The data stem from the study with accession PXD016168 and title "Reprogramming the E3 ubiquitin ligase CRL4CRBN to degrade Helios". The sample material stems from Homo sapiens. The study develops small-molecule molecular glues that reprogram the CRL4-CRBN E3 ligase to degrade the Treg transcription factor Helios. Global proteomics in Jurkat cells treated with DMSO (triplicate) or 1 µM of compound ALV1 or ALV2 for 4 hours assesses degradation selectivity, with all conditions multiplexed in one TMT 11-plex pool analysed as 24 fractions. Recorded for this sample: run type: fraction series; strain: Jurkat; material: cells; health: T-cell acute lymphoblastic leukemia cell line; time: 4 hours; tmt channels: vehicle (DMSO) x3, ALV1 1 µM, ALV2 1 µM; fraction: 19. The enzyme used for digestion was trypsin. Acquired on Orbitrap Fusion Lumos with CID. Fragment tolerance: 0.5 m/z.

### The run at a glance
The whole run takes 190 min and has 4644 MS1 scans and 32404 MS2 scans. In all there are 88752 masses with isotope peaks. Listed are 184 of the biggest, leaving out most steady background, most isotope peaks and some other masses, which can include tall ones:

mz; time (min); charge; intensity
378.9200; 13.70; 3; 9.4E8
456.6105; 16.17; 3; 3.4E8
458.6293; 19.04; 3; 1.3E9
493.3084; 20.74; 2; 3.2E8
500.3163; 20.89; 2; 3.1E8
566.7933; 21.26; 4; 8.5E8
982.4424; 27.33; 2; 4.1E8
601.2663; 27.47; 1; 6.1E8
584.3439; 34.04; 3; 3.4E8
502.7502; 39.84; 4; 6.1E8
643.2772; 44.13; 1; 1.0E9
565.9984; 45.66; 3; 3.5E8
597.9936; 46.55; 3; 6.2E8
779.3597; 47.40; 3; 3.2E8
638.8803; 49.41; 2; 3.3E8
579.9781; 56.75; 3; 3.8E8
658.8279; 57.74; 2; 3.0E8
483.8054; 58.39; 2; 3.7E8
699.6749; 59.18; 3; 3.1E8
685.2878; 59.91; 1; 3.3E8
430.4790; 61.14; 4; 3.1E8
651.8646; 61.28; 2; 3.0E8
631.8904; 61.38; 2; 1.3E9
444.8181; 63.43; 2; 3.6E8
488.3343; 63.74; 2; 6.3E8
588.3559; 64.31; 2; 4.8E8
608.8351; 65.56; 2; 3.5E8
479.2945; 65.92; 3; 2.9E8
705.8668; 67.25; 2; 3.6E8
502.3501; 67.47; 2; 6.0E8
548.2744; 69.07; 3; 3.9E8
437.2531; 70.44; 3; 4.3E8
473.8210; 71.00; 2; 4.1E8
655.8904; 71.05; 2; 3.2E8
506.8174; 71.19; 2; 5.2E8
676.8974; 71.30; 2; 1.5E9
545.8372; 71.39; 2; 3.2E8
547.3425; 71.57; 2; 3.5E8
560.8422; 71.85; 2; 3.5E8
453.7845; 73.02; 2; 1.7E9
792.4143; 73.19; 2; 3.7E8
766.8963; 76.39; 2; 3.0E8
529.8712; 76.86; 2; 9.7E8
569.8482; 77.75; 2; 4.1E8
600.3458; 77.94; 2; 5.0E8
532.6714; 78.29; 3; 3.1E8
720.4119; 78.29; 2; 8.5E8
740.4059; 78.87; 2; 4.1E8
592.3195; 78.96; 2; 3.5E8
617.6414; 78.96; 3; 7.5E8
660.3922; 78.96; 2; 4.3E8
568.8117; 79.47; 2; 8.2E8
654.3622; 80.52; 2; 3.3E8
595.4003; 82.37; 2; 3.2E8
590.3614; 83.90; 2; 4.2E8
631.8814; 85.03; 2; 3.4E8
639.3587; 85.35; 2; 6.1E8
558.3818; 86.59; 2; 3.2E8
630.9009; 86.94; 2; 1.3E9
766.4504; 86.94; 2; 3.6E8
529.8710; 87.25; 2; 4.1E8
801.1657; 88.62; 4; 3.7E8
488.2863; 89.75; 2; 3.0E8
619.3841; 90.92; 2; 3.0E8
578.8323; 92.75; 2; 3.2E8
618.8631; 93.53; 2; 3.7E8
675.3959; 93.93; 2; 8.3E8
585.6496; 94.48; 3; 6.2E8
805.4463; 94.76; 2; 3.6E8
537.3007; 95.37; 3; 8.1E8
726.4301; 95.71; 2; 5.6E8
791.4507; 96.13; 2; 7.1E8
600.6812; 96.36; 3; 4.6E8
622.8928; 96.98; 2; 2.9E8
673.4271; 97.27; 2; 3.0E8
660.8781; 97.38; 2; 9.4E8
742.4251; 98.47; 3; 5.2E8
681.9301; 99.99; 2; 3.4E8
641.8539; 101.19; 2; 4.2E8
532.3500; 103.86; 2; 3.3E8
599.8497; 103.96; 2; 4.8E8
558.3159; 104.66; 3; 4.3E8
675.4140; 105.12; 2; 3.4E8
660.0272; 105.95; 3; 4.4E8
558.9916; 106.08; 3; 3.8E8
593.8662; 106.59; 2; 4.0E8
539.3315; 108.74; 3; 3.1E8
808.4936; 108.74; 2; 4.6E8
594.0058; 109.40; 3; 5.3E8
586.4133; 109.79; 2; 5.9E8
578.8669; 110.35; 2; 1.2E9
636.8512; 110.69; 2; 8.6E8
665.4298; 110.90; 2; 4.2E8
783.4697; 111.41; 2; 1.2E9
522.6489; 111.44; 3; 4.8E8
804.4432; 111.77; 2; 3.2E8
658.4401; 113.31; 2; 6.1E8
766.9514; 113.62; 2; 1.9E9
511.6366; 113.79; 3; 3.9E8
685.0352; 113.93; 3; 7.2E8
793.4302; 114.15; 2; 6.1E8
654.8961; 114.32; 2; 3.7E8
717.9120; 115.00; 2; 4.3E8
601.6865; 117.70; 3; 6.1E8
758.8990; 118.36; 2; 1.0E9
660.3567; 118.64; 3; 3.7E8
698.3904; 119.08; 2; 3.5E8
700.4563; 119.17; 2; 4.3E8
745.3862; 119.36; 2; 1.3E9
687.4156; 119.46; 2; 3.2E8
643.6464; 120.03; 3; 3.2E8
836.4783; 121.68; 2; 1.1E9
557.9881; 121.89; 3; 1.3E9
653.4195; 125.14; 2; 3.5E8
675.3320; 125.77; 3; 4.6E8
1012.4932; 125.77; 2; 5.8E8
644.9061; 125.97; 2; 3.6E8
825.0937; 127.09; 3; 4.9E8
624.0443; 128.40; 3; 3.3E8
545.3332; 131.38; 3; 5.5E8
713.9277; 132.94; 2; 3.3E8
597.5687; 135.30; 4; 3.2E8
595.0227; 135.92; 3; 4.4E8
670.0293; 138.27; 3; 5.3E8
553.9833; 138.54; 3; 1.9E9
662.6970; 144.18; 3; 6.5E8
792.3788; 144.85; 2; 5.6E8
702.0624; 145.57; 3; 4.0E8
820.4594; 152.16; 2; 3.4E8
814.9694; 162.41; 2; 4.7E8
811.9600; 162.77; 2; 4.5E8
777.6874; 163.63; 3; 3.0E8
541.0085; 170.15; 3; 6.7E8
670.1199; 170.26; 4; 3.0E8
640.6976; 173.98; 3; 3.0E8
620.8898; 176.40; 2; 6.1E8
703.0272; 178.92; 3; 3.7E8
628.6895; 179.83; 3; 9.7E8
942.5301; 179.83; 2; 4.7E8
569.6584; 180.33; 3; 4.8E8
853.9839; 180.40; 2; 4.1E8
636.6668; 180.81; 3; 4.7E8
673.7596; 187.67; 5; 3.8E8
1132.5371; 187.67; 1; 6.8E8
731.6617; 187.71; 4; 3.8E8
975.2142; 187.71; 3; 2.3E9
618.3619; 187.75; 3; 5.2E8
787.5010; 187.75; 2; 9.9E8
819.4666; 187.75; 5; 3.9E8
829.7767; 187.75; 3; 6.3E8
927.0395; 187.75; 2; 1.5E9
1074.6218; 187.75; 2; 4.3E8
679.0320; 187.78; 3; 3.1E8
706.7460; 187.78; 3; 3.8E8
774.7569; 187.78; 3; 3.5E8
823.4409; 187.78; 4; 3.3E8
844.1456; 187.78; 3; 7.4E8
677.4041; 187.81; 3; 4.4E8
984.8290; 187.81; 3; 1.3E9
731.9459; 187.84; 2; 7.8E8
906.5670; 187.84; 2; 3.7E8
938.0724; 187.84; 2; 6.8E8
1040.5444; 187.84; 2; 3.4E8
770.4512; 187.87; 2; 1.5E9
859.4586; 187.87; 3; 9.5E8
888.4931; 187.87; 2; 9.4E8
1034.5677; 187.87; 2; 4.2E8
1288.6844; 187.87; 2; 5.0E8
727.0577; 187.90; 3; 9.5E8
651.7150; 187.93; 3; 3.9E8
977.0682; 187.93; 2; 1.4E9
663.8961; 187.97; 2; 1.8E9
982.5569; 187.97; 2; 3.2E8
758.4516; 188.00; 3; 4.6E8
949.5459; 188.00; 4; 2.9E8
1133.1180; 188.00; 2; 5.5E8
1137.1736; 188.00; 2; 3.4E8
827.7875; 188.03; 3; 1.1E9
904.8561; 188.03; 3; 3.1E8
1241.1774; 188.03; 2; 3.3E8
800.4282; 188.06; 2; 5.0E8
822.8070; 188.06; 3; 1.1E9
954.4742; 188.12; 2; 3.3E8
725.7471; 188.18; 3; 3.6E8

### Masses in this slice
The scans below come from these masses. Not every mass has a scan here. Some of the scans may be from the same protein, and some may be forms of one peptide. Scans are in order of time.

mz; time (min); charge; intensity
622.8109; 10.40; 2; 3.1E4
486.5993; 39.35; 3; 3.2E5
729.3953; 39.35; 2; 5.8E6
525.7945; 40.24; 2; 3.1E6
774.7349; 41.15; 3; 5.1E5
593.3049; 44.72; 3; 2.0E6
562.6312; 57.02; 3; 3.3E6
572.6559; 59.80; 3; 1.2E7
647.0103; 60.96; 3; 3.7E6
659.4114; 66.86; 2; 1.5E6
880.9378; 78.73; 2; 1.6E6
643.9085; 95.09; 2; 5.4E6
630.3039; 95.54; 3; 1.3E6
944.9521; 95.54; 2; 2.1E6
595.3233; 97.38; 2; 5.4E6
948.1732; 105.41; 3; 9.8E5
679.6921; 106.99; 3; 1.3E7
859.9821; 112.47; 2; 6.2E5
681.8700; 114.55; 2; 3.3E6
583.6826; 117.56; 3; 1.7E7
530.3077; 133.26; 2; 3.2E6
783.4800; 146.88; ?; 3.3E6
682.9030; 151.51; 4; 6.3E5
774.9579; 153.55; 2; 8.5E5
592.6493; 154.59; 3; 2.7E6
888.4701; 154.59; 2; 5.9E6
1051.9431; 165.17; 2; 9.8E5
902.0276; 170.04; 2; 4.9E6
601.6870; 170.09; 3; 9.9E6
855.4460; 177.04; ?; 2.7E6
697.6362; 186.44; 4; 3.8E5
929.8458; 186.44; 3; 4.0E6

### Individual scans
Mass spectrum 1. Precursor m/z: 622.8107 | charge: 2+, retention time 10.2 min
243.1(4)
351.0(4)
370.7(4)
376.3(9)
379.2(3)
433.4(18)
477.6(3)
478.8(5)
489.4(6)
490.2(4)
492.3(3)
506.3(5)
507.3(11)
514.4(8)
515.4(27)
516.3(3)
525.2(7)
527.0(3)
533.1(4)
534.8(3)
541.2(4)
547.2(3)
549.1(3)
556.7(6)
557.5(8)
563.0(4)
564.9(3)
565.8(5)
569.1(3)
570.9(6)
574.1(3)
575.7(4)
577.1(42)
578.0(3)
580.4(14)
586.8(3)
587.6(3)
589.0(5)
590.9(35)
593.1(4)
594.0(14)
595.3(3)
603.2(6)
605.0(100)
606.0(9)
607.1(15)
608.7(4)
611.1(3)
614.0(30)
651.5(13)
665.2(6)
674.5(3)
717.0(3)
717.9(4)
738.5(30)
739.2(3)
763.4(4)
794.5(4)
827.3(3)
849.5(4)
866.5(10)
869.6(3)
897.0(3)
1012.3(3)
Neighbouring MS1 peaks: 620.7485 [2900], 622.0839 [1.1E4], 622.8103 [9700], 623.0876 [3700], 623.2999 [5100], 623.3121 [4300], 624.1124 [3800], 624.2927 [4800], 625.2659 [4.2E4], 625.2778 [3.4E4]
Annotated peaks: parent-H2O++ (614.0), y5+ (738.5), y7++ (515.4), y2+ (433.4), y3+ (580.4), y4+ (651.5), b4+ (507.3), y6+ (866.5), y1+ (376.3), b6+ (665.2), y6-NH3+ (849.5), b3+ (379.2)
Call: NTYQSAM[Oxidation]GK[TMT6plex]
How sure: 99%
Source protein: DNA-directed RNA polymerase II subunit RPB2 (POLR2B, P30876)

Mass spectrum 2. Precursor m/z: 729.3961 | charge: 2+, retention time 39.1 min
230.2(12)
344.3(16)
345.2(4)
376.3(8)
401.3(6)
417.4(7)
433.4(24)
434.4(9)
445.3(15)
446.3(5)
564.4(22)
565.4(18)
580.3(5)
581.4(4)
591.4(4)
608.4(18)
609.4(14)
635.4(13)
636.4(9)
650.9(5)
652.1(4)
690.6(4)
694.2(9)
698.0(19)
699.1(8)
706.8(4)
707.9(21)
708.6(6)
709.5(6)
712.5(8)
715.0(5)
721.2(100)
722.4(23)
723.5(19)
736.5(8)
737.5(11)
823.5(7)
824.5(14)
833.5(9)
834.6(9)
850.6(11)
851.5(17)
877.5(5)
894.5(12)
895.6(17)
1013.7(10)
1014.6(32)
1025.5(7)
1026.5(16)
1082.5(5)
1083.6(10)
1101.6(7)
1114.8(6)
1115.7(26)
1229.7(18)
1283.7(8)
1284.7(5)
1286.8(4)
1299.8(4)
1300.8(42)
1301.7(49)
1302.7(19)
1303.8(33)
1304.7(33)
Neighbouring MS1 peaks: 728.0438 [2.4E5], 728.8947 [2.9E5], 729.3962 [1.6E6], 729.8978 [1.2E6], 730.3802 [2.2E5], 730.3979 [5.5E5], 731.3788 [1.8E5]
Annotated peaks: y2+ (433.4), y5+ (722.4), y3+ (564.4), b3+ (608.4), b1+ (344.3), b2+ (445.3), y4+ (635.4), b6+ (894.5), y6+ (850.6), y7+ (1013.7), y2+ iso1 (434.4), y6-NH3+ (833.5), y1+ (376.3), b4+ (736.5), b5+ (823.5), b7+ (1025.5), a2+ (417.4), y8+ (1114.8), a3+ (580.3), b6-NH3+ (877.5), b8+ (1082.5), b2+ iso1 (446.3), b3-NH3+ (591.4)
Call: [TMT6plex]-NTYQSAMGK[TMT6plex]
How sure: 99%
Source protein: DNA-directed RNA polymerase II subunit RPB2 (POLR2B, P30876)

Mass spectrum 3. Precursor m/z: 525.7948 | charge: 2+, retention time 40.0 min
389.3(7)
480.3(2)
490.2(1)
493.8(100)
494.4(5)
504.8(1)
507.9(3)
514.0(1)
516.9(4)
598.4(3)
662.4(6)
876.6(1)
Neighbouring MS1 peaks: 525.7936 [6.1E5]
Annotated peaks: y3+ (389.3), b4+ (662.4), parent-H2O++ (516.9), b6+ (876.6)
Call: [TMT6plex]-LGM[Oxidation]DLTR
How sure: 90%
Source protein: Oxysterol-binding protein-related protein 11 (OSBPL11, Q9BXB4)

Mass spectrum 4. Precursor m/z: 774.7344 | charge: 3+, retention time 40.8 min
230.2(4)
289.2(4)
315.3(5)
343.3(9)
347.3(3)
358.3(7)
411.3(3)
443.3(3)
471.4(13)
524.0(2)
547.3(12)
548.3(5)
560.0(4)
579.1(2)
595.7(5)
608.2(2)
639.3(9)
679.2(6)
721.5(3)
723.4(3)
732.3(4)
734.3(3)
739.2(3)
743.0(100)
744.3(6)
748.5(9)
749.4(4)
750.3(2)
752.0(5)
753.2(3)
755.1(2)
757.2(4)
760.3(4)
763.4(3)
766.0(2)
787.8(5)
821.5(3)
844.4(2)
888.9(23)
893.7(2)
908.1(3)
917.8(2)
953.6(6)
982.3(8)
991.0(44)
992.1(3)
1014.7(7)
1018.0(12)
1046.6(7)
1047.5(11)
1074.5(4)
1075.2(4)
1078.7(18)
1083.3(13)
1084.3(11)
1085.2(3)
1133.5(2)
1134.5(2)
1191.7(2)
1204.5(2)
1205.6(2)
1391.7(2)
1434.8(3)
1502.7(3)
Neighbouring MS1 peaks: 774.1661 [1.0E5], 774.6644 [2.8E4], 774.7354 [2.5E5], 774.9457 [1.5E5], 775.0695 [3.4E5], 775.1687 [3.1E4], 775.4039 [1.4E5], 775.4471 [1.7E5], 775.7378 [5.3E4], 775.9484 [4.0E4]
Annotated peaks: b15++ (888.9), y4+ (547.3), b17++ (1018.0), b10++ (639.3), b1+ (343.3), y18-NH3++ (982.3), y9+ (1046.6), b9++ (595.7), y4+ iso1 (548.3), b13++ (787.8), a1+ (315.3), b18++ (1074.5), y2+ (289.2), b8++ (560.0), y6-NH3+ (732.3), b5+ (821.5), b5++ (411.3), b4++ (347.3), y11+ (1204.5), y9++ (524.0), y10+ (1133.5), y16++ (893.7), y11+ iso1 (1205.6)
Call: [TMT6plex]-LPPRQPTVASPAESDEENR
How sure: 99%
Source protein: DNA-binding protein SATB1 (SATB1, Q01826)

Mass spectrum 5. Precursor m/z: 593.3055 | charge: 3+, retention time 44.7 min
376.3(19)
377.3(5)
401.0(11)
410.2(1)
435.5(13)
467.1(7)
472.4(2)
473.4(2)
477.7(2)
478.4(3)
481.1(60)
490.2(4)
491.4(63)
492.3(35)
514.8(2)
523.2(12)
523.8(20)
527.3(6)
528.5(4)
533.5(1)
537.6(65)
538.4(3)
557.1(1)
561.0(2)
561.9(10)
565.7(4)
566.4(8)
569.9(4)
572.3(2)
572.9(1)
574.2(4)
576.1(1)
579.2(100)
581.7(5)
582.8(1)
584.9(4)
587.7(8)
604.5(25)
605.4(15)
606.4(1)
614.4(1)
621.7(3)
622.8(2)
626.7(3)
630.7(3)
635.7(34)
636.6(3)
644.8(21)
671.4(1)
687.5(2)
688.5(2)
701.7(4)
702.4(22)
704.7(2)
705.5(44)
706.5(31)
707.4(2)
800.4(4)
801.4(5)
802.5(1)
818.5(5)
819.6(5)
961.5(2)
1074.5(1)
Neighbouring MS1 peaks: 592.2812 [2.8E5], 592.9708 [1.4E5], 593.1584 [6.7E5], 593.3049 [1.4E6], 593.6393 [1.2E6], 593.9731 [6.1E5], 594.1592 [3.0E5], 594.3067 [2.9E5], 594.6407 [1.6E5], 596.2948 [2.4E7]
Annotated peaks: b7++ (537.6), y2+ (491.4), b6++ (481.1), y4+ (705.5), y3+ (604.5), b9++ (644.8), y1+ (376.3), b5++ or y5-H2O++ (401.0), b2+ (527.3), y1+ iso1 (377.3), y5+ (818.5), b5+ (800.4), y4-H2O+ (687.5)
Call: [TMT6plex]-C[Carbamidomethyl]HSGEC[Carbamidomethyl]ITLDK[TMT6plex]
How sure: 99%
Source protein: Low-density lipoprotein receptor (LDLR, P01130)

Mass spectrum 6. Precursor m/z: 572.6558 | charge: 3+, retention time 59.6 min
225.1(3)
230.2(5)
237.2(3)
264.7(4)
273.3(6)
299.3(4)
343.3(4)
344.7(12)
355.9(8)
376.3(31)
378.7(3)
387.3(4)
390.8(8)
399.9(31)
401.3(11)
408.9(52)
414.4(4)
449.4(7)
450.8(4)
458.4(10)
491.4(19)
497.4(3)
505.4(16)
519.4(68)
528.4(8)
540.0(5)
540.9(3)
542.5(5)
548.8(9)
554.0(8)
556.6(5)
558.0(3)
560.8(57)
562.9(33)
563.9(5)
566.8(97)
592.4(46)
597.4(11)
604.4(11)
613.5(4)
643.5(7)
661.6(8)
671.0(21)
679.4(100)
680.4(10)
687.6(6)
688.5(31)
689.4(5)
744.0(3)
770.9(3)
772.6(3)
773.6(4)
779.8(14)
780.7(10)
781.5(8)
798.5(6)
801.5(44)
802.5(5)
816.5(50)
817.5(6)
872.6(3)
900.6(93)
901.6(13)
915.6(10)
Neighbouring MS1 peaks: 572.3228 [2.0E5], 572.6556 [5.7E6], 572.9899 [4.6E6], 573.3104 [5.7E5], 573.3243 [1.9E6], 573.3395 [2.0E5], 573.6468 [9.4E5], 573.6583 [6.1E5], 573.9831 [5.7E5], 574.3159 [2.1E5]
Annotated peaks: y4+ (679.4), parent-H2O+++ (566.8), b6+ (900.6), b7++ (519.4), y5++ (408.9), y5+ (816.5), y3+ (592.4), b5+ (801.5), b8++ (562.9), b4+ (688.5), y1+ (376.3), b10++ (671.0), y2+ (491.4), b6+ iso1 (901.6), b4++ (344.7), b9-H2O++ (604.4), b5++ (401.3), y6+ (915.6), y6++ (458.4), y4+ iso1 (680.4), b3+ (528.4), b8-H2O++ (554.0), y5-H2O+ (798.5), y10++ (687.6), y5+ iso1 (817.5), b4+ iso1 (689.4), b5+ iso1 (802.5), b9++ (613.5), b6++ (450.8), b1+ (343.3), b2+ (414.4)
Call: [TMT6plex]-IANC[Carbamidomethyl]IVHSTDK[TMT6plex]
How sure: 99%
Source protein: Serine/threonine-protein phosphatase 6 regulatory subunit 3 (PPP6R3, Q5H9R7)

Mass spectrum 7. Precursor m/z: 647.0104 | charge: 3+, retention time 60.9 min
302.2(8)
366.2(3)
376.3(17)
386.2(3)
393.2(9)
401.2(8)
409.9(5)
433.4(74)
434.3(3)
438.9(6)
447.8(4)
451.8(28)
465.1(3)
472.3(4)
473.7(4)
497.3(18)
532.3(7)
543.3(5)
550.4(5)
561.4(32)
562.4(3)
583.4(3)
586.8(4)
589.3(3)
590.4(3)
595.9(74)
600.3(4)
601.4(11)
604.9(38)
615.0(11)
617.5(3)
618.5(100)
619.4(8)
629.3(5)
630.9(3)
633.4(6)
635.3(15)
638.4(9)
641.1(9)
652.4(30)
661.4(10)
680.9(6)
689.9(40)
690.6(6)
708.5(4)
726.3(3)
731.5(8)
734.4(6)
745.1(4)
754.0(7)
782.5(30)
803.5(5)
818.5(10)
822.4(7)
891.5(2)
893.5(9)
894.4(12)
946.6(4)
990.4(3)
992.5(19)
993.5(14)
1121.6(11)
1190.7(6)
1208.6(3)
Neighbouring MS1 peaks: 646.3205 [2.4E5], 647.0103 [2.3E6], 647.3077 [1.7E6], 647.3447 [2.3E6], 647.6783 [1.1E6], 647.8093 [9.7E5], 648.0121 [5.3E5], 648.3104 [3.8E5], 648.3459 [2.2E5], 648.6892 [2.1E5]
Annotated peaks: y4+ (618.5), b9-H2O++ (595.9), y2+ (433.4), b11++ (689.9), b9++ (604.9), y3+ (561.4), b13++ (782.5), b10-H2O++ (652.4), b7++ (497.3), y1+ (376.3), b6+ (894.4), b8+ (1121.6), y4-NH3+ (601.4), b10++ (661.4), y6+ (818.5), parent-H2O+++ (641.1), y5+ (731.5), y4+ iso1 (619.4), b3+ (532.3), b12++ (754.0), b4+ (633.4), b5+ (734.4), b11-H2O++ (680.9), y6++ (409.9), y7+ (946.6), y7++ (473.7), b9+ (1208.6), y3+ iso1 (562.4), y2+ iso1 (434.3)
Call: [TMT6plex]-C[Carbamidomethyl]AATTC[Carbamidomethyl]VQSLGQGK[TMT6plex]
How sure: 99%
Source protein: NGFI-A-binding protein 1 (NAB1, Q13506)

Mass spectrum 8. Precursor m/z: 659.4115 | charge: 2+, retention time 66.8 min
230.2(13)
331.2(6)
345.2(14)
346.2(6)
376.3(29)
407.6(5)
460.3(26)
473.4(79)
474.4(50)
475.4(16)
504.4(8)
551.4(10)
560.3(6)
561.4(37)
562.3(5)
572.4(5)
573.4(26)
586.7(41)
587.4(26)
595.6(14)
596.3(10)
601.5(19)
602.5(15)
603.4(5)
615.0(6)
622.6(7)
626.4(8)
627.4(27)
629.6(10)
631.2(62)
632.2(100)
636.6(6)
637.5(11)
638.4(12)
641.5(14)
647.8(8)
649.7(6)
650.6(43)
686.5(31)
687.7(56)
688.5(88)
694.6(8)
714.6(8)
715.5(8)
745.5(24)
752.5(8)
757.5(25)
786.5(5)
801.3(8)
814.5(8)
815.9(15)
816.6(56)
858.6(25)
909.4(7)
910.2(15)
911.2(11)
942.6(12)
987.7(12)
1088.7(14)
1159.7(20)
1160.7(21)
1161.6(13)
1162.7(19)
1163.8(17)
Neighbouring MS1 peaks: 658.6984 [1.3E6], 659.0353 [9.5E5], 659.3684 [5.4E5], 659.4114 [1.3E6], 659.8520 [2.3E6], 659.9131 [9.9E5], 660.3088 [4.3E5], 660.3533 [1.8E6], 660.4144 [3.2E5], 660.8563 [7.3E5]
Annotated peaks: parent-H2O++ (650.6), y3+ (561.4), b4+ (686.5), y1+ (376.3), b3+ (573.4), b2+ (460.3), b5+ (757.5), y6+ (858.6), y5+ (745.5), y7+ (987.7), b7+ (942.6), b6+ (814.5), y2+ (504.4), b1+ (331.2), y3+ iso1 (562.3), a6+ (786.5)
Call: [TMT6plex]-TELLAGQK[TMT6plex]
How sure: 99%
Source protein: Protein YIPF1 (YIPF1, Q9Y548)

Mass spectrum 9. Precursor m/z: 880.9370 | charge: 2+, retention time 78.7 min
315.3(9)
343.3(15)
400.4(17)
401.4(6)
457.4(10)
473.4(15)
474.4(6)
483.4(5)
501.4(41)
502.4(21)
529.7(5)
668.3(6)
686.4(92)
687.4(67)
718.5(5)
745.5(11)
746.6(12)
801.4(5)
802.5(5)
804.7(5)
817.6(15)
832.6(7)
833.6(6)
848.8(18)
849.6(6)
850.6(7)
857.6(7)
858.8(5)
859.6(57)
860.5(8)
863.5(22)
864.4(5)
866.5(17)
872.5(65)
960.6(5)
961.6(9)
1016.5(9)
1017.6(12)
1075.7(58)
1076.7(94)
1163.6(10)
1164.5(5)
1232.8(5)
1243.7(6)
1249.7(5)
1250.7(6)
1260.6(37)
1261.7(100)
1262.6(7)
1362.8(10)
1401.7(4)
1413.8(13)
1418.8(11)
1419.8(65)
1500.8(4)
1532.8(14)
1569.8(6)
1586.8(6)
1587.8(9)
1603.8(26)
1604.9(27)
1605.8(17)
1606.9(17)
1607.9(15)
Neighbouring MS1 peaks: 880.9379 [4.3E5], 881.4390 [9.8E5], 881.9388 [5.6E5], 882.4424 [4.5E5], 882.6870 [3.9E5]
Annotated peaks: y6+ (686.4), b8+ (1075.7), b3+ (501.4), y11+ (1260.6), b2+ (400.4), a3+ (473.4), b1+ (343.3), b5+ (745.5), y13+ (1418.8), y10+ (1163.6), a1+ (315.3), y9+ (1016.5), b6+ (832.6), b13-NH3+ (1569.8), b13+ (1586.8), y6-H2O+ (668.3), y11-NH3+ (1243.7), b7+ (960.6), b10-NH3+ (1232.8), y10+ iso1 (1164.5), b10+ (1249.7), b3-H2O+ (483.4), a6+ (804.7), y7+ (801.4), y13-NH3+ (1401.7)
Call: [TMT6plex]-LGTPFSQDSSYSSR
How sure: 99%
Source protein: Histone-lysine N-methyltransferase SETD1B (SETD1B, Q9UPS6)

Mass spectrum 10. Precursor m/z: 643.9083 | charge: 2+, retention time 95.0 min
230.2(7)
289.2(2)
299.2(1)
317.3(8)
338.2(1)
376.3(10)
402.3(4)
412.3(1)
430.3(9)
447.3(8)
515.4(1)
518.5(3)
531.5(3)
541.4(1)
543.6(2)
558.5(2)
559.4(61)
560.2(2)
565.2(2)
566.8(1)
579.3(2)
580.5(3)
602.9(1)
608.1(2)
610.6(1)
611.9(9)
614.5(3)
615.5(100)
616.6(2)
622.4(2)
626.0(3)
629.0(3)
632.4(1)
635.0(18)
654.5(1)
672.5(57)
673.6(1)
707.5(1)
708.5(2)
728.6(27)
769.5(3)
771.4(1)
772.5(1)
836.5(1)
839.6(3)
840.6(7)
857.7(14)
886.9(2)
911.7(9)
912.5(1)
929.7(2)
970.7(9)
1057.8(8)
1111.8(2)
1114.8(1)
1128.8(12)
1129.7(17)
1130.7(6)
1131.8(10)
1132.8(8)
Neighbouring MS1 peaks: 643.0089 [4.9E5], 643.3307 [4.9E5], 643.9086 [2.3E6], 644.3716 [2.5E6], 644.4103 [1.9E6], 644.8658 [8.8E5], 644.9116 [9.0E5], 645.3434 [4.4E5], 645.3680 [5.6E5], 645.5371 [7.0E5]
Annotated peaks: y4+ (615.5), b3+ (559.4), b4+ (672.5), y5+ (728.6), parent-H2O++ (635.0), y6+ (857.7), y1+ (376.3), b2+ (430.3), b7+ (911.7), y7+ (970.7), y2+ (447.3), b1+ (317.3), a2+ (402.3), a3+ (531.5), y6-H2O+ (839.6), y3+ (518.5), b5+ (769.5), y4+ iso1 (616.6), b3+ iso1 (560.2), b4+ iso1 (673.6), b7+ iso1 (912.5)
Call: [TMT6plex]-SLELPAAK[TMT6plex]
How sure: 99%
Source protein: Cysteine and histidine-rich domain-containing protein 1 (CHORDC1, Q9UHD1)

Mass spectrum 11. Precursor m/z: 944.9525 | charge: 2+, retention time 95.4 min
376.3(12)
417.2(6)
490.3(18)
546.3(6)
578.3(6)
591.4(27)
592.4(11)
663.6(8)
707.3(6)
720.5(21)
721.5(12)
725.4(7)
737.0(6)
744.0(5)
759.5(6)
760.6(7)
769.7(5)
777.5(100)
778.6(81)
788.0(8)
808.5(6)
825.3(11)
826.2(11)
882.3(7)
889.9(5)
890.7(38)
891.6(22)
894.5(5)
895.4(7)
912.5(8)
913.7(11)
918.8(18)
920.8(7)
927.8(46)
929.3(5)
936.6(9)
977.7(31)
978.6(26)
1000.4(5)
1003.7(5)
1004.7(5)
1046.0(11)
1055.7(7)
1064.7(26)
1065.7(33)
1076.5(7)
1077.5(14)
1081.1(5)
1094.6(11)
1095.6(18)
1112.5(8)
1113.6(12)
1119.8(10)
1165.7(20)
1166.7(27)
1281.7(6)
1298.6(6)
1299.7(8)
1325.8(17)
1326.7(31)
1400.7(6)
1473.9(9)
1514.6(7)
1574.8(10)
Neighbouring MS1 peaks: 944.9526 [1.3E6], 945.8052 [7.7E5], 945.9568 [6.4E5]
Annotated peaks: y5+ (777.5), y6+ (890.7), y7+ (977.7), y3+ (591.4), y8+ (1064.7), y6+ iso1 (891.6), y4+ (720.5), y9+ (1165.7), y2+ (490.3), y10+ (1325.8), y4+ iso1 (721.5), y1+ (376.3), b9-H2O+ (1094.6), b6+ (825.3), y3+ iso1 (592.4), b9+ (1112.5), y10++ (663.6), b7+ (912.5), y5-NH3+ (760.6), b7-NH3+ (895.4), y5-H2O+ (759.5), b3+ (417.2), y11++ (737.0), b11+ (1298.6), b5-NH3+ (707.3), b4-H2O+ (546.3), b7-H2O+ (894.5)
Call: WETFC[Carbamidomethyl]TSSLGETNK[TMT6plex]
How sure: 99%
Source protein: Serine/threonine-protein phosphatase 6 regulatory subunit 3 (PPP6R3, Q5H9R7)

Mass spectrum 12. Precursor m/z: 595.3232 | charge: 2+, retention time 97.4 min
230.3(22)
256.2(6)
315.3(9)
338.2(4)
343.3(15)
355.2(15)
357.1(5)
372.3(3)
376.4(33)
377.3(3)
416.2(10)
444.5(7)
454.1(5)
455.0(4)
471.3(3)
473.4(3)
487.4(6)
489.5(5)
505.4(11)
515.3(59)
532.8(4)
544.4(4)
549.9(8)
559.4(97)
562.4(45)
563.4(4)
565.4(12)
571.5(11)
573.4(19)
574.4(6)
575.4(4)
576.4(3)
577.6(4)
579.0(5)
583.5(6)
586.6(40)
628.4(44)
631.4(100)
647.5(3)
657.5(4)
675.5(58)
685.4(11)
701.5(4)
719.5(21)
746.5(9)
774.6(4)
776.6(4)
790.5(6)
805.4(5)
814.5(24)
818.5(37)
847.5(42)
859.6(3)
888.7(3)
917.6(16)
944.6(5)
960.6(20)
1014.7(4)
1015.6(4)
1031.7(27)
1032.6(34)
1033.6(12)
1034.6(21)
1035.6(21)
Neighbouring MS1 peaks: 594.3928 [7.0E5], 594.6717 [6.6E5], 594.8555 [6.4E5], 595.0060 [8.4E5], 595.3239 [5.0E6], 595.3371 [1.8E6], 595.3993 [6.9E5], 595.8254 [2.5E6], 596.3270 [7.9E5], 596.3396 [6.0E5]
Annotated peaks: -
Call: unidentified

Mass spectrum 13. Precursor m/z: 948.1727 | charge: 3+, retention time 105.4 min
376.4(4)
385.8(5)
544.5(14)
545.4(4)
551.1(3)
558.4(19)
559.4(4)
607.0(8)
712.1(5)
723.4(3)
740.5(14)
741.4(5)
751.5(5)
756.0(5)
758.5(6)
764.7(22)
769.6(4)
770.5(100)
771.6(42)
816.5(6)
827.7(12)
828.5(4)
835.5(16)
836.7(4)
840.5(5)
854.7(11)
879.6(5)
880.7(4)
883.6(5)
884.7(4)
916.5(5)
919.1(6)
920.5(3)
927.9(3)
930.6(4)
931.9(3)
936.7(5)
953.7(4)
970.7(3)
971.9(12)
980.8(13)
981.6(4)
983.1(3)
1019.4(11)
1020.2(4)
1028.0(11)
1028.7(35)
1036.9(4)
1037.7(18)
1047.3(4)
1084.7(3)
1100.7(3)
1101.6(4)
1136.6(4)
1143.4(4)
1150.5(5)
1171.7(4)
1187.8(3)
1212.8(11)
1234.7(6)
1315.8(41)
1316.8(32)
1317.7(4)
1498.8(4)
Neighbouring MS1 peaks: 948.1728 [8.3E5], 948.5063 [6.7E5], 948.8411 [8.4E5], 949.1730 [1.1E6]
Annotated peaks: y5+ (770.5), y5+ iso1 (771.6), b10+ (1315.8), b10+ iso1 (1316.8), y13++ (764.7), b3+ (558.4), y3+ (544.5), b17++ (980.8), b14-H2O++ (827.7), b17-H2O++ (971.9), b18-H2O++ (1028.0), b6+ (840.5), y6+ (883.6), y5++ (385.8), y20++ (1143.4), b3+ iso1 (559.4), y1+ (376.4), y9+ (1171.7), y3+ iso1 (545.4), b8+ (1100.7), y7+ (970.7), y8+ (1084.7), b9+ (1187.8)
Call: [TMT6plex]-LSQPGQLM[Oxidation]SQPSTASNSLPEPAK[TMT6plex]
How sure: 99%
Source protein: Inhibitor of nuclear factor kappa-B kinase subunit beta (IKBKB, O14920)

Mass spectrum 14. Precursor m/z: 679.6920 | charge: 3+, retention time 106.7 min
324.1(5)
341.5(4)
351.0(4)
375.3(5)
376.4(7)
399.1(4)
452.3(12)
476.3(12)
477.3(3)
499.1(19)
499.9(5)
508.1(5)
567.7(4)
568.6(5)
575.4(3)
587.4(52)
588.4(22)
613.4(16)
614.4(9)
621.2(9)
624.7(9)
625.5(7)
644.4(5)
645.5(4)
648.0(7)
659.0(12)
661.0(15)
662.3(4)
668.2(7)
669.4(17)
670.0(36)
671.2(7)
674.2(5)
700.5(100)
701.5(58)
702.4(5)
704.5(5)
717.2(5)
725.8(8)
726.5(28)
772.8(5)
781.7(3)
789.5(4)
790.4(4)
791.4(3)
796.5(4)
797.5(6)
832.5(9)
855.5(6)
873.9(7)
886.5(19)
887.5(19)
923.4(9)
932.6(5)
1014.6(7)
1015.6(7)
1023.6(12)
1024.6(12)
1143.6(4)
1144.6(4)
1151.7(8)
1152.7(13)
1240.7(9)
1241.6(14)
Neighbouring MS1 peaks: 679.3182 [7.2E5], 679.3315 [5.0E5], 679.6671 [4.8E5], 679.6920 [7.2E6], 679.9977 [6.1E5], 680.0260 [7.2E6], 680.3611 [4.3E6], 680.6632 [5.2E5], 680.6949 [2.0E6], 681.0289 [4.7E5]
Annotated peaks: b4+ or y6+ (700.5), b3+ (587.4), b3+ iso1 (588.4), y7+ (886.5), y11++ or b9++ (669.4), y5+ (613.4), y4+ (476.3), b7+ (1023.6), y10++ (621.2), y10+ (1240.7), y12++ (725.8), b8+ (1151.7), y8+ (1014.6), b5+ (797.5), y8++ (508.1), y3+ (375.3), y9+ (1143.6), y4+ iso1 (477.3), b11++ (781.7)
Call: [TMT6plex]-LEDLPPEQWSHTTVR
How sure: 99%
Source protein: DNA-binding protein SATB1 (SATB1, Q01826)

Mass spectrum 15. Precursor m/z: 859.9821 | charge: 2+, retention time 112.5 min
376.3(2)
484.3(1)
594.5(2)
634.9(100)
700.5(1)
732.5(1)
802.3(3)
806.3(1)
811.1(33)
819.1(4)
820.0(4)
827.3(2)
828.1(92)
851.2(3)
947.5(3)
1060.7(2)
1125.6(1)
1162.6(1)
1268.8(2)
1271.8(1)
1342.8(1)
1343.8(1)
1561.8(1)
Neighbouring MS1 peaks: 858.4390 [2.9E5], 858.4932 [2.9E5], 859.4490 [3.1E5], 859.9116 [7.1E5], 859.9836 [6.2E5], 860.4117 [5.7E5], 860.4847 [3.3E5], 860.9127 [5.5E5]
Annotated peaks: parent-H2O++ (851.2), y3+ (594.5), y1+ (376.3), b8+ (1125.6)
Call: [TMT6plex]-M[Oxidation]ATNTVYVFAK[TMT6plex]
How sure: 90%
Source protein: DNA-directed RNA polymerase II subunit RPB2 (POLR2B, P30876)

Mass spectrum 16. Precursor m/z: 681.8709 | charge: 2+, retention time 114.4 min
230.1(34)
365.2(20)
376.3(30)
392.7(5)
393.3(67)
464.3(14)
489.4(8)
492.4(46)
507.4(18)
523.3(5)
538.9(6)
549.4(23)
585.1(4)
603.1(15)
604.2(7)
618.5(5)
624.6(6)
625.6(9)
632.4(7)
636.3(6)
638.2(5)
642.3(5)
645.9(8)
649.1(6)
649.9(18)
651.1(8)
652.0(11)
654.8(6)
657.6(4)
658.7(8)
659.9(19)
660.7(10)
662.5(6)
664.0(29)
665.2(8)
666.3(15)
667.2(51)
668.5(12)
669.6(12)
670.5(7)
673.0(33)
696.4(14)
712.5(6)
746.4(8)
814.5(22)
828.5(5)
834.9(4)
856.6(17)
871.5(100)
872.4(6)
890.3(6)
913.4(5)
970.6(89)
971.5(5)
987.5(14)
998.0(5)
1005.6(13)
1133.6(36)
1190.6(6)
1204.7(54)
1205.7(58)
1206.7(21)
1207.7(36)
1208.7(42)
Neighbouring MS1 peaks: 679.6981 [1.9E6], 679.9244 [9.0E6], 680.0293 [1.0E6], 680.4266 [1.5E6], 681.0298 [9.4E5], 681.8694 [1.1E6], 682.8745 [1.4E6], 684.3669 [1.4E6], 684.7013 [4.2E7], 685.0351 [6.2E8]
Annotated peaks: y5+ (871.5), y6+ (970.6), b1+ (393.3), y3+ (667.2), b2+ (492.4), parent-H2O++ (673.0), y1+ (376.3), b3+ (549.4), y4+ (814.5), a1+ (365.2), y2+ (507.4), b5+ (856.6), a2+ (464.3), b6+ (987.5), b4+ (696.4), a4+ (668.5), y2-H2O+ (489.4), y5+ iso1 (872.4), a5+ (828.5), y6+ iso1 (971.5)
Call: [TMT6plex]-YVGFC[Carbamidomethyl]MK[TMT6plex]
How sure: 99%
Source protein: Exonuclease 1 (EXO1, Q9UQ84)

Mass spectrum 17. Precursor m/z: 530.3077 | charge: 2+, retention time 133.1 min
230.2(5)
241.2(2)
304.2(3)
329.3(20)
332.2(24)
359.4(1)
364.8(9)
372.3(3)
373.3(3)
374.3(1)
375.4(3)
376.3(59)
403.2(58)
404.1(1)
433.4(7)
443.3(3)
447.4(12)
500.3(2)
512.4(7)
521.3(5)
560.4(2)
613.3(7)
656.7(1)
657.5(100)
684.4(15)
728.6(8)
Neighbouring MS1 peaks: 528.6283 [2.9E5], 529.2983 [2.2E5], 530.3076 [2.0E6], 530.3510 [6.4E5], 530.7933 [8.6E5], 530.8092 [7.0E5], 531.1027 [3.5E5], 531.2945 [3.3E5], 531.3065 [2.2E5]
Annotated peaks: y4+ (657.5), y1+ (376.3), b4+ (403.2), b3+ (332.2), y4++ (329.3), b7+ (684.4), y5++ (364.8), y5+ (728.6), parent-H2O++ (521.3), a3+ (304.2), b5+ (500.3), y3+ (560.4), b4+ iso1 (404.1)
Call: [Acetyl]-M[Oxidation]AAAPALK[TMT6plex]
How sure: 95%
Source protein: Alpha-mannosidase 2C1 (MAN2C1, Q9NTJ4)

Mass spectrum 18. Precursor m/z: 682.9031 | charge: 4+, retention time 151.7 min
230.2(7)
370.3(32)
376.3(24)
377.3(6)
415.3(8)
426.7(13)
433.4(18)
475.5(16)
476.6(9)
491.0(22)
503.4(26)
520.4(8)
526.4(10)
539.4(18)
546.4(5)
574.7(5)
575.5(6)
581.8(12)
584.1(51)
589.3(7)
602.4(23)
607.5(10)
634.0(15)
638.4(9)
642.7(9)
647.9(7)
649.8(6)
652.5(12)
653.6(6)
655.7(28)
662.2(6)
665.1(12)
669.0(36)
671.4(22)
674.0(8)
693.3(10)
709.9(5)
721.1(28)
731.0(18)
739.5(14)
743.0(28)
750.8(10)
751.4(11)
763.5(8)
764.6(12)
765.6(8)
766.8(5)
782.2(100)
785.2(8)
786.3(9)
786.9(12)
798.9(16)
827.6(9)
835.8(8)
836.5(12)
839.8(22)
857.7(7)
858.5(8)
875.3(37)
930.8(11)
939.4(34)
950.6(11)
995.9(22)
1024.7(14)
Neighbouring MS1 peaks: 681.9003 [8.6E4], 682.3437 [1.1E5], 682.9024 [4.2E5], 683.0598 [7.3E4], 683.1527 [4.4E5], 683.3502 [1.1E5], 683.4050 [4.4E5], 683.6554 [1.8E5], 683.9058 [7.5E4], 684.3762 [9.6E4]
Annotated peaks: y9++ (782.2), b9++ (584.1), y11++ (875.3), y12++ (939.4), b5++ (370.3), b3+ (503.4), y1+ (376.3), b4+ (602.4), y10++ (839.8), y13++ (995.9), b7++ (491.0), y2+ (539.4), b5+ (739.5), y3+ (652.5), b8++ (526.4), y3+ iso1 (653.6), y1+ iso1 (377.3), y14+++ (709.9)
Call: [TMT6plex]-GSEVHLQADPTK[TMT6plex]LELLYK[TMT6plex]
How sure: 99%
Source protein: Pre-mRNA-splicing factor SLU7 (SLU7, O95391)

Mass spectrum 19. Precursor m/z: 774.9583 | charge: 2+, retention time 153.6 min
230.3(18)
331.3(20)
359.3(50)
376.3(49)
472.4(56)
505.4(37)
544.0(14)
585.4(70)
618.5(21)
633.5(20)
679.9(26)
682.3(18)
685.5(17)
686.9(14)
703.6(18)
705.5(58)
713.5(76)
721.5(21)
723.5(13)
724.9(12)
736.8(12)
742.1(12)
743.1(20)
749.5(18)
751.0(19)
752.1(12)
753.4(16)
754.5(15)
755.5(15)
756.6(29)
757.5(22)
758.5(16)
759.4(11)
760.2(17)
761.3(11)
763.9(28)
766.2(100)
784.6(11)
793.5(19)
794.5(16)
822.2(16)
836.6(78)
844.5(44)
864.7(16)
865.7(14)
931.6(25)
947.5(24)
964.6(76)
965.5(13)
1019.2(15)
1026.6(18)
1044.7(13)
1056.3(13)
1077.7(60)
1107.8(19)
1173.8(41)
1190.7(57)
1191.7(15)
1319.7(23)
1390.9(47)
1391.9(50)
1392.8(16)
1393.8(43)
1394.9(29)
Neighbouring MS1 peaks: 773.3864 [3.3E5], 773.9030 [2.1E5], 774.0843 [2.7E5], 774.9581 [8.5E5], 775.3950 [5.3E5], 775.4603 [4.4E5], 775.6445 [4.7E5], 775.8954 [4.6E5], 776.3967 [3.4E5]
Annotated peaks: parent-H2O++ (766.2), y5+ (836.6), b4+ (713.5), y6+ (964.6), b3+ (585.4), y7+ (1077.7), y4+ (705.5), y8+ (1190.7), b2+ (472.4), b1+ (359.3), y1+ (376.3), b5+ (844.5), b8+ (1173.8), y2+ (505.4), b6+ (931.6), y6-NH3+ (947.5), y3+ (618.5), a1+ (331.3), b7-H2O+ (1026.6), a4+ (685.5), y8+ iso1 (1191.7), y6+ iso1 (965.5), b7+ (1044.7)
Call: [TMT6plex]-ELLQMSLEK[TMT6plex]
How sure: 99%
Source protein: Pre-mRNA-splicing factor CWC25 homolog (CWC25, Q9NXE8)

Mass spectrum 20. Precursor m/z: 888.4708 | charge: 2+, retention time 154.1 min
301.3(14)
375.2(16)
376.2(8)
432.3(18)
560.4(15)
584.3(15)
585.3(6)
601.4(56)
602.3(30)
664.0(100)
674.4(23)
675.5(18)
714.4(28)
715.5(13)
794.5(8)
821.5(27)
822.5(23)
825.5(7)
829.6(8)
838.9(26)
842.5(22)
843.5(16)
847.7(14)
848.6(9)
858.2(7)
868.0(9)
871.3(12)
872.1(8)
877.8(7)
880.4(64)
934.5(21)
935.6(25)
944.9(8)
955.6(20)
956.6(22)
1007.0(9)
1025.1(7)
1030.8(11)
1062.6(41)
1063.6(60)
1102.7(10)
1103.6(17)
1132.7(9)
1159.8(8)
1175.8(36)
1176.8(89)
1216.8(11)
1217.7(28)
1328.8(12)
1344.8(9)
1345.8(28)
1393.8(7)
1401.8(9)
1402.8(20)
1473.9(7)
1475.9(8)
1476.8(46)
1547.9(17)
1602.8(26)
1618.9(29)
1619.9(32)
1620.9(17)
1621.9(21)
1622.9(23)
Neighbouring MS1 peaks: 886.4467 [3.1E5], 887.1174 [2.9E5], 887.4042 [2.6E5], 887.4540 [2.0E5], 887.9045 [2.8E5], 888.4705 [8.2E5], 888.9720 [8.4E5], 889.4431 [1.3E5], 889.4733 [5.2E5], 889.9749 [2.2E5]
Annotated peaks: y11-H2O++ (664.0), parent-NH3++ (880.4), y5+ (601.4), b7+ (1062.6), b8+ (1175.8), y6+ (714.4), b5+ (821.5), b4+ (674.4), y7+ (842.5), b6+ (934.5), y8+ (955.6), b2+ (432.3), y3+ (375.2), y5-NH3+ (584.3), b3+ (560.4), b1+ (301.3), y6+ iso1 (715.5), y10+ (1216.8), y9+ (1102.7), y11+ (1344.8), b10+ (1401.8), y12+ (1475.9), y7-NH3+ (825.5), y5-NH3+ iso1 (585.3)
Call: [TMT6plex]-AMQNFLQLPEAER
How sure: 99%
Source protein: DNA-binding protein SATB1 (SATB1, Q01826)

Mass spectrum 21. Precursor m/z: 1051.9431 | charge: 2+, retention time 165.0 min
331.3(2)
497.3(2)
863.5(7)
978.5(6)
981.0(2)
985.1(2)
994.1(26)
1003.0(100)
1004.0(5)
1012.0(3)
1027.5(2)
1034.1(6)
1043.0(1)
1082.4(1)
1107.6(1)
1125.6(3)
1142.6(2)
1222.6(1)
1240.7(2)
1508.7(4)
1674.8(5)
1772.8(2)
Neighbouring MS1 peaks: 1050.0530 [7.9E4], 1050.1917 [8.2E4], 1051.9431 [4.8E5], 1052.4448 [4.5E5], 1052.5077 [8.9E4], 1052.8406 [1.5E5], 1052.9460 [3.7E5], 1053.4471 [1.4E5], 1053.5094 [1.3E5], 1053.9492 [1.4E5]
Annotated peaks: parent-H3PO4++ (1003.0), y6+ (863.5), y7+ (978.5), y14-H3PO4+ (1674.8), y12+ (1508.7), b8+ (1125.6), b9+ (1240.7), b9-H3PO4+ (1142.6), y14+ (1772.8), b8-H3PO4+ (1027.5), b3-H3PO4+ (497.3), b1+ (331.3), b9-H2O+ (1222.6), b8-H2O+ (1107.6)
Call: [TMT6plex]-TPS[Phospho]SNTLDDYMSC[Carbamidomethyl]FR
How sure: 80%
Runners-up: [TMT6plex]-TPSS[Phospho]NTLDDYMSC[Carbamidomethyl]FR 5%
Positional isomers that this scan does not fully resolve.
Source protein: Dual specificity protein kinase TTK (TTK, P33981)

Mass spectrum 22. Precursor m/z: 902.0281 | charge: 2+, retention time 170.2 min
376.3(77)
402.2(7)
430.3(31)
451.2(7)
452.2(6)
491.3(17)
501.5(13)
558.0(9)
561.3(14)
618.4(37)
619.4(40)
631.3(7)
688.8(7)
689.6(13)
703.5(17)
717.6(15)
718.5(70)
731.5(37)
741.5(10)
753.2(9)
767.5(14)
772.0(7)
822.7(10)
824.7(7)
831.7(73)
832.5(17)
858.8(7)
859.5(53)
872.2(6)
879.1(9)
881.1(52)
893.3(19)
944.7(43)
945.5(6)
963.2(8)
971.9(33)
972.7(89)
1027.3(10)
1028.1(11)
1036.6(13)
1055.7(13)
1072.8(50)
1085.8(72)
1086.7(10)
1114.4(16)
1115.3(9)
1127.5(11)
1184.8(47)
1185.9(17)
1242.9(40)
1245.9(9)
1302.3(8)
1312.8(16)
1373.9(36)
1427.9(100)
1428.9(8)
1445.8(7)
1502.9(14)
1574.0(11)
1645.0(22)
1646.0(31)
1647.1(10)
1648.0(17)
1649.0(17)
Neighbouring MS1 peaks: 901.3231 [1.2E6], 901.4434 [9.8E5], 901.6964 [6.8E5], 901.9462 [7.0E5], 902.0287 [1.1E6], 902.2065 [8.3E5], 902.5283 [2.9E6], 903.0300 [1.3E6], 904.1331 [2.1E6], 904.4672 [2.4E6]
Annotated peaks: b11+ (1427.9), b7+ (972.7), y1+ (376.3), y5+ (831.7), b8+ (1085.8), y4+ (718.5), b6+ (859.5), y7+ (1072.8), b9+ (1184.8), y6+ (944.7), y3+ (619.4), y9+ (1242.9), b5+ (731.5), b4+ (618.4), y10+ (1373.9), b2+ (430.3), parent-H2O++ (893.3), y5+ iso1 (832.5), y2+ (491.3), y8+ (1185.9), a5+ (703.5), b10+ (1312.8), y11+ (1502.9), b3+ (561.3), y7-NH3+ (1055.7), b8+ iso1 (1086.7), b11+ iso1 (1428.9), a2+ (402.2), y6+ iso1 (945.5)
Call: [TMT6plex]-AEMGIQLIVQDK[TMT6plex]
How sure: 99%
Source protein: Lysosome-associated membrane glycoprotein 3 (LAMP3, Q9UQV4)

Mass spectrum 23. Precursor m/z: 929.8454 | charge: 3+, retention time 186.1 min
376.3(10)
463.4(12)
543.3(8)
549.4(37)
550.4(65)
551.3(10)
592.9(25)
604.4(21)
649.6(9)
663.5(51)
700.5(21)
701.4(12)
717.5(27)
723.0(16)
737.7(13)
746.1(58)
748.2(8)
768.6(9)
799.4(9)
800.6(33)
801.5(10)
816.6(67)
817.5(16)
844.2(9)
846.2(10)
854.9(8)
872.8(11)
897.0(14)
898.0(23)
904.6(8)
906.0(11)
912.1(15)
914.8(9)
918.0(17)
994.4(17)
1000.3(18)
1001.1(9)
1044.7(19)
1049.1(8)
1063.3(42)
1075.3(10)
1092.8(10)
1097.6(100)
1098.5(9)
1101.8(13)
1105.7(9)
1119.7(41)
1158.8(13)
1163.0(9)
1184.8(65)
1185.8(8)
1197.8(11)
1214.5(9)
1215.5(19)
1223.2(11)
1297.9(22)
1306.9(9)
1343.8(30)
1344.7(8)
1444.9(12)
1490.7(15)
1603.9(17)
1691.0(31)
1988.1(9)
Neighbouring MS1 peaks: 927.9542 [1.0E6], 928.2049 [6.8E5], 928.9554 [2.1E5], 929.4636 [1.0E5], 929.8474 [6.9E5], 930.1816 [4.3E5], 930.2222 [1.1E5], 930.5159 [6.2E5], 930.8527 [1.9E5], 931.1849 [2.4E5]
Annotated peaks: y8+ (1097.6), b5+ (816.6), y3+ (550.4), y9+ (1184.8), b12++ (746.1), y4+ (663.5), b18++ (1063.3), b19++ (1119.7), y8++ (549.4), y5+ (800.6), b14+ (1691.0), b11+ (1343.8), b4+ (717.5), y9++ (592.9), y10+ (1297.9), b3+ (604.4), b4-NH3+ (700.5), b7+ (1044.7), b13+ (1603.9), y11++ (723.0), b5+ iso1 (817.5), b9+ (1158.8), b8+ (1101.8), y11+ (1444.9), y2+ (463.4), b4-NH3+ iso1 (701.4), y21++ (1223.2), b21-H2O++ or b10-H2O+ (1197.8), y15++ (872.8), b14++ (846.2), y5+ iso1 (801.5), y1+ (376.3), y3+ iso1 (551.3), y19++ (1092.8), y8+ iso1 (1098.5), b20++ (1163.0), y10++ (649.6), b17+ (1988.1), y14++ (844.2), y9+ iso1 (1185.8), b11+ iso1 (1344.7)
Call: [TMT6plex]-INFLVNNGGGQFLSPAEHISSK[TMT6plex]
How sure: 99%
Source protein: Peroxisomal trans-2-enoyl-CoA reductase (PECR, Q9BY49)

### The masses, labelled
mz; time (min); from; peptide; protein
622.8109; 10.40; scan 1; NTYQSAM[Oxidation]GK[TMT6plex]; POLR2B
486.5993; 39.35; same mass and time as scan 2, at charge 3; [TMT6plex]-NTYQSAMGK[TMT6plex]; POLR2B
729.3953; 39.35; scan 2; [TMT6plex]-NTYQSAMGK[TMT6plex]; POLR2B
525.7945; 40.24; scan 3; [TMT6plex]-LGM[Oxidation]DLTR; OSBPL11
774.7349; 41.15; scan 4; [TMT6plex]-LPPRQPTVASPAESDEENR; SATB1
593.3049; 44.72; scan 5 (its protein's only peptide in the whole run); [TMT6plex]-C[Carbamidomethyl]HSGEC[Carbamidomethyl]ITLDK[TMT6plex]; LDLR (rests on one peptide)
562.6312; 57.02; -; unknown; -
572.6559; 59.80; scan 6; [TMT6plex]-IANC[Carbamidomethyl]IVHSTDK[TMT6plex]; PPP6R3
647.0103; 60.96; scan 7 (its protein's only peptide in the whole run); [TMT6plex]-C[Carbamidomethyl]AATTC[Carbamidomethyl]VQSLGQGK[TMT6plex]; NAB1 (rests on one peptide)
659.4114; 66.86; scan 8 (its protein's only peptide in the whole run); [TMT6plex]-TELLAGQK[TMT6plex]; YIPF1 (rests on one peptide)
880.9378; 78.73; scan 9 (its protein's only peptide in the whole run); [TMT6plex]-LGTPFSQDSSYSSR; SETD1B (rests on one peptide)
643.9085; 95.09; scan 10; [TMT6plex]-SLELPAAK[TMT6plex]; CHORDC1
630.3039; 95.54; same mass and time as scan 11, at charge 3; WETFC[Carbamidomethyl]TSSLGETNK[TMT6plex]; PPP6R3
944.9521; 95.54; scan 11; WETFC[Carbamidomethyl]TSSLGETNK[TMT6plex]; PPP6R3
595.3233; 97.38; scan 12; unknown; -
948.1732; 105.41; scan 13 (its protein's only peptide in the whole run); [TMT6plex]-LSQPGQLM[Oxidation]SQPSTASNSLPEPAK[TMT6plex]; IKBKB (rests on one peptide)
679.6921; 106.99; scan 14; [TMT6plex]-LEDLPPEQWSHTTVR; SATB1
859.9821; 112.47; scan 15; [TMT6plex]-M[Oxidation]ATNTVYVFAK[TMT6plex]; POLR2B
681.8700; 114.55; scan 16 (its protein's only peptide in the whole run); [TMT6plex]-YVGFC[Carbamidomethyl]MK[TMT6plex]; EXO1 (rests on one peptide)
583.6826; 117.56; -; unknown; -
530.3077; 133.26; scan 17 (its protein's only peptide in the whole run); [Acetyl]-M[Oxidation]AAAPALK[TMT6plex]; MAN2C1 (rests on one peptide)
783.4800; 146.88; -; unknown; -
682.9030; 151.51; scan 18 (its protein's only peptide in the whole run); [TMT6plex]-GSEVHLQADPTK[TMT6plex]LELLYK[TMT6plex]; SLU7 (rests on one peptide)
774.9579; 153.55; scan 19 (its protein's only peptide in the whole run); [TMT6plex]-ELLQMSLEK[TMT6plex]; CWC25 (rests on one peptide)
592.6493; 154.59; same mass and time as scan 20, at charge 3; [TMT6plex]-AMQNFLQLPEAER; SATB1
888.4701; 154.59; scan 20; [TMT6plex]-AMQNFLQLPEAER; SATB1
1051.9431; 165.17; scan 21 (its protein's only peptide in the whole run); [TMT6plex]-TPS[Phospho]SNTLDDYMSC[Carbamidomethyl]FR (site uncertain); TTK (rests on one peptide)
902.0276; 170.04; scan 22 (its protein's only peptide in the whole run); [TMT6plex]-AEMGIQLIVQDK[TMT6plex]; LAMP3 (rests on one peptide)
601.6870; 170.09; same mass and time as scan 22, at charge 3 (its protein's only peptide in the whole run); [TMT6plex]-AEMGIQLIVQDK[TMT6plex]; LAMP3 (rests on one peptide)
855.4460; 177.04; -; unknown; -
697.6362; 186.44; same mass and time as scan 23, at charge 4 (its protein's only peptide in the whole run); [TMT6plex]-INFLVNNGGGQFLSPAEHISSK[TMT6plex]; PECR (rests on one peptide)
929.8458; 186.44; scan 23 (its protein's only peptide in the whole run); [TMT6plex]-INFLVNNGGGQFLSPAEHISSK[TMT6plex]; PECR (rests on one peptide)

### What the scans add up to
- Scans 1, 2 and 15: 2 peptides of DNA-directed RNA polymerase II subunit RPB2 (POLR2B, P30876). These scans cover residues 200-210 and 722-730 of its 1174 residues.
- Scans 4, 14 and 20: 3 peptides of DNA-binding protein SATB1 (SATB1, Q01826). These scans cover residues 176-190, 428-440 and 624-642 of its 763 residues.
- Scans 6 and 11: 2 peptides of Serine/threonine-protein phosphatase 6 regulatory subunit 3 (PPP6R3, Q5H9R7). These scans cover residues 464-474 and 496-509 of its 873 residues.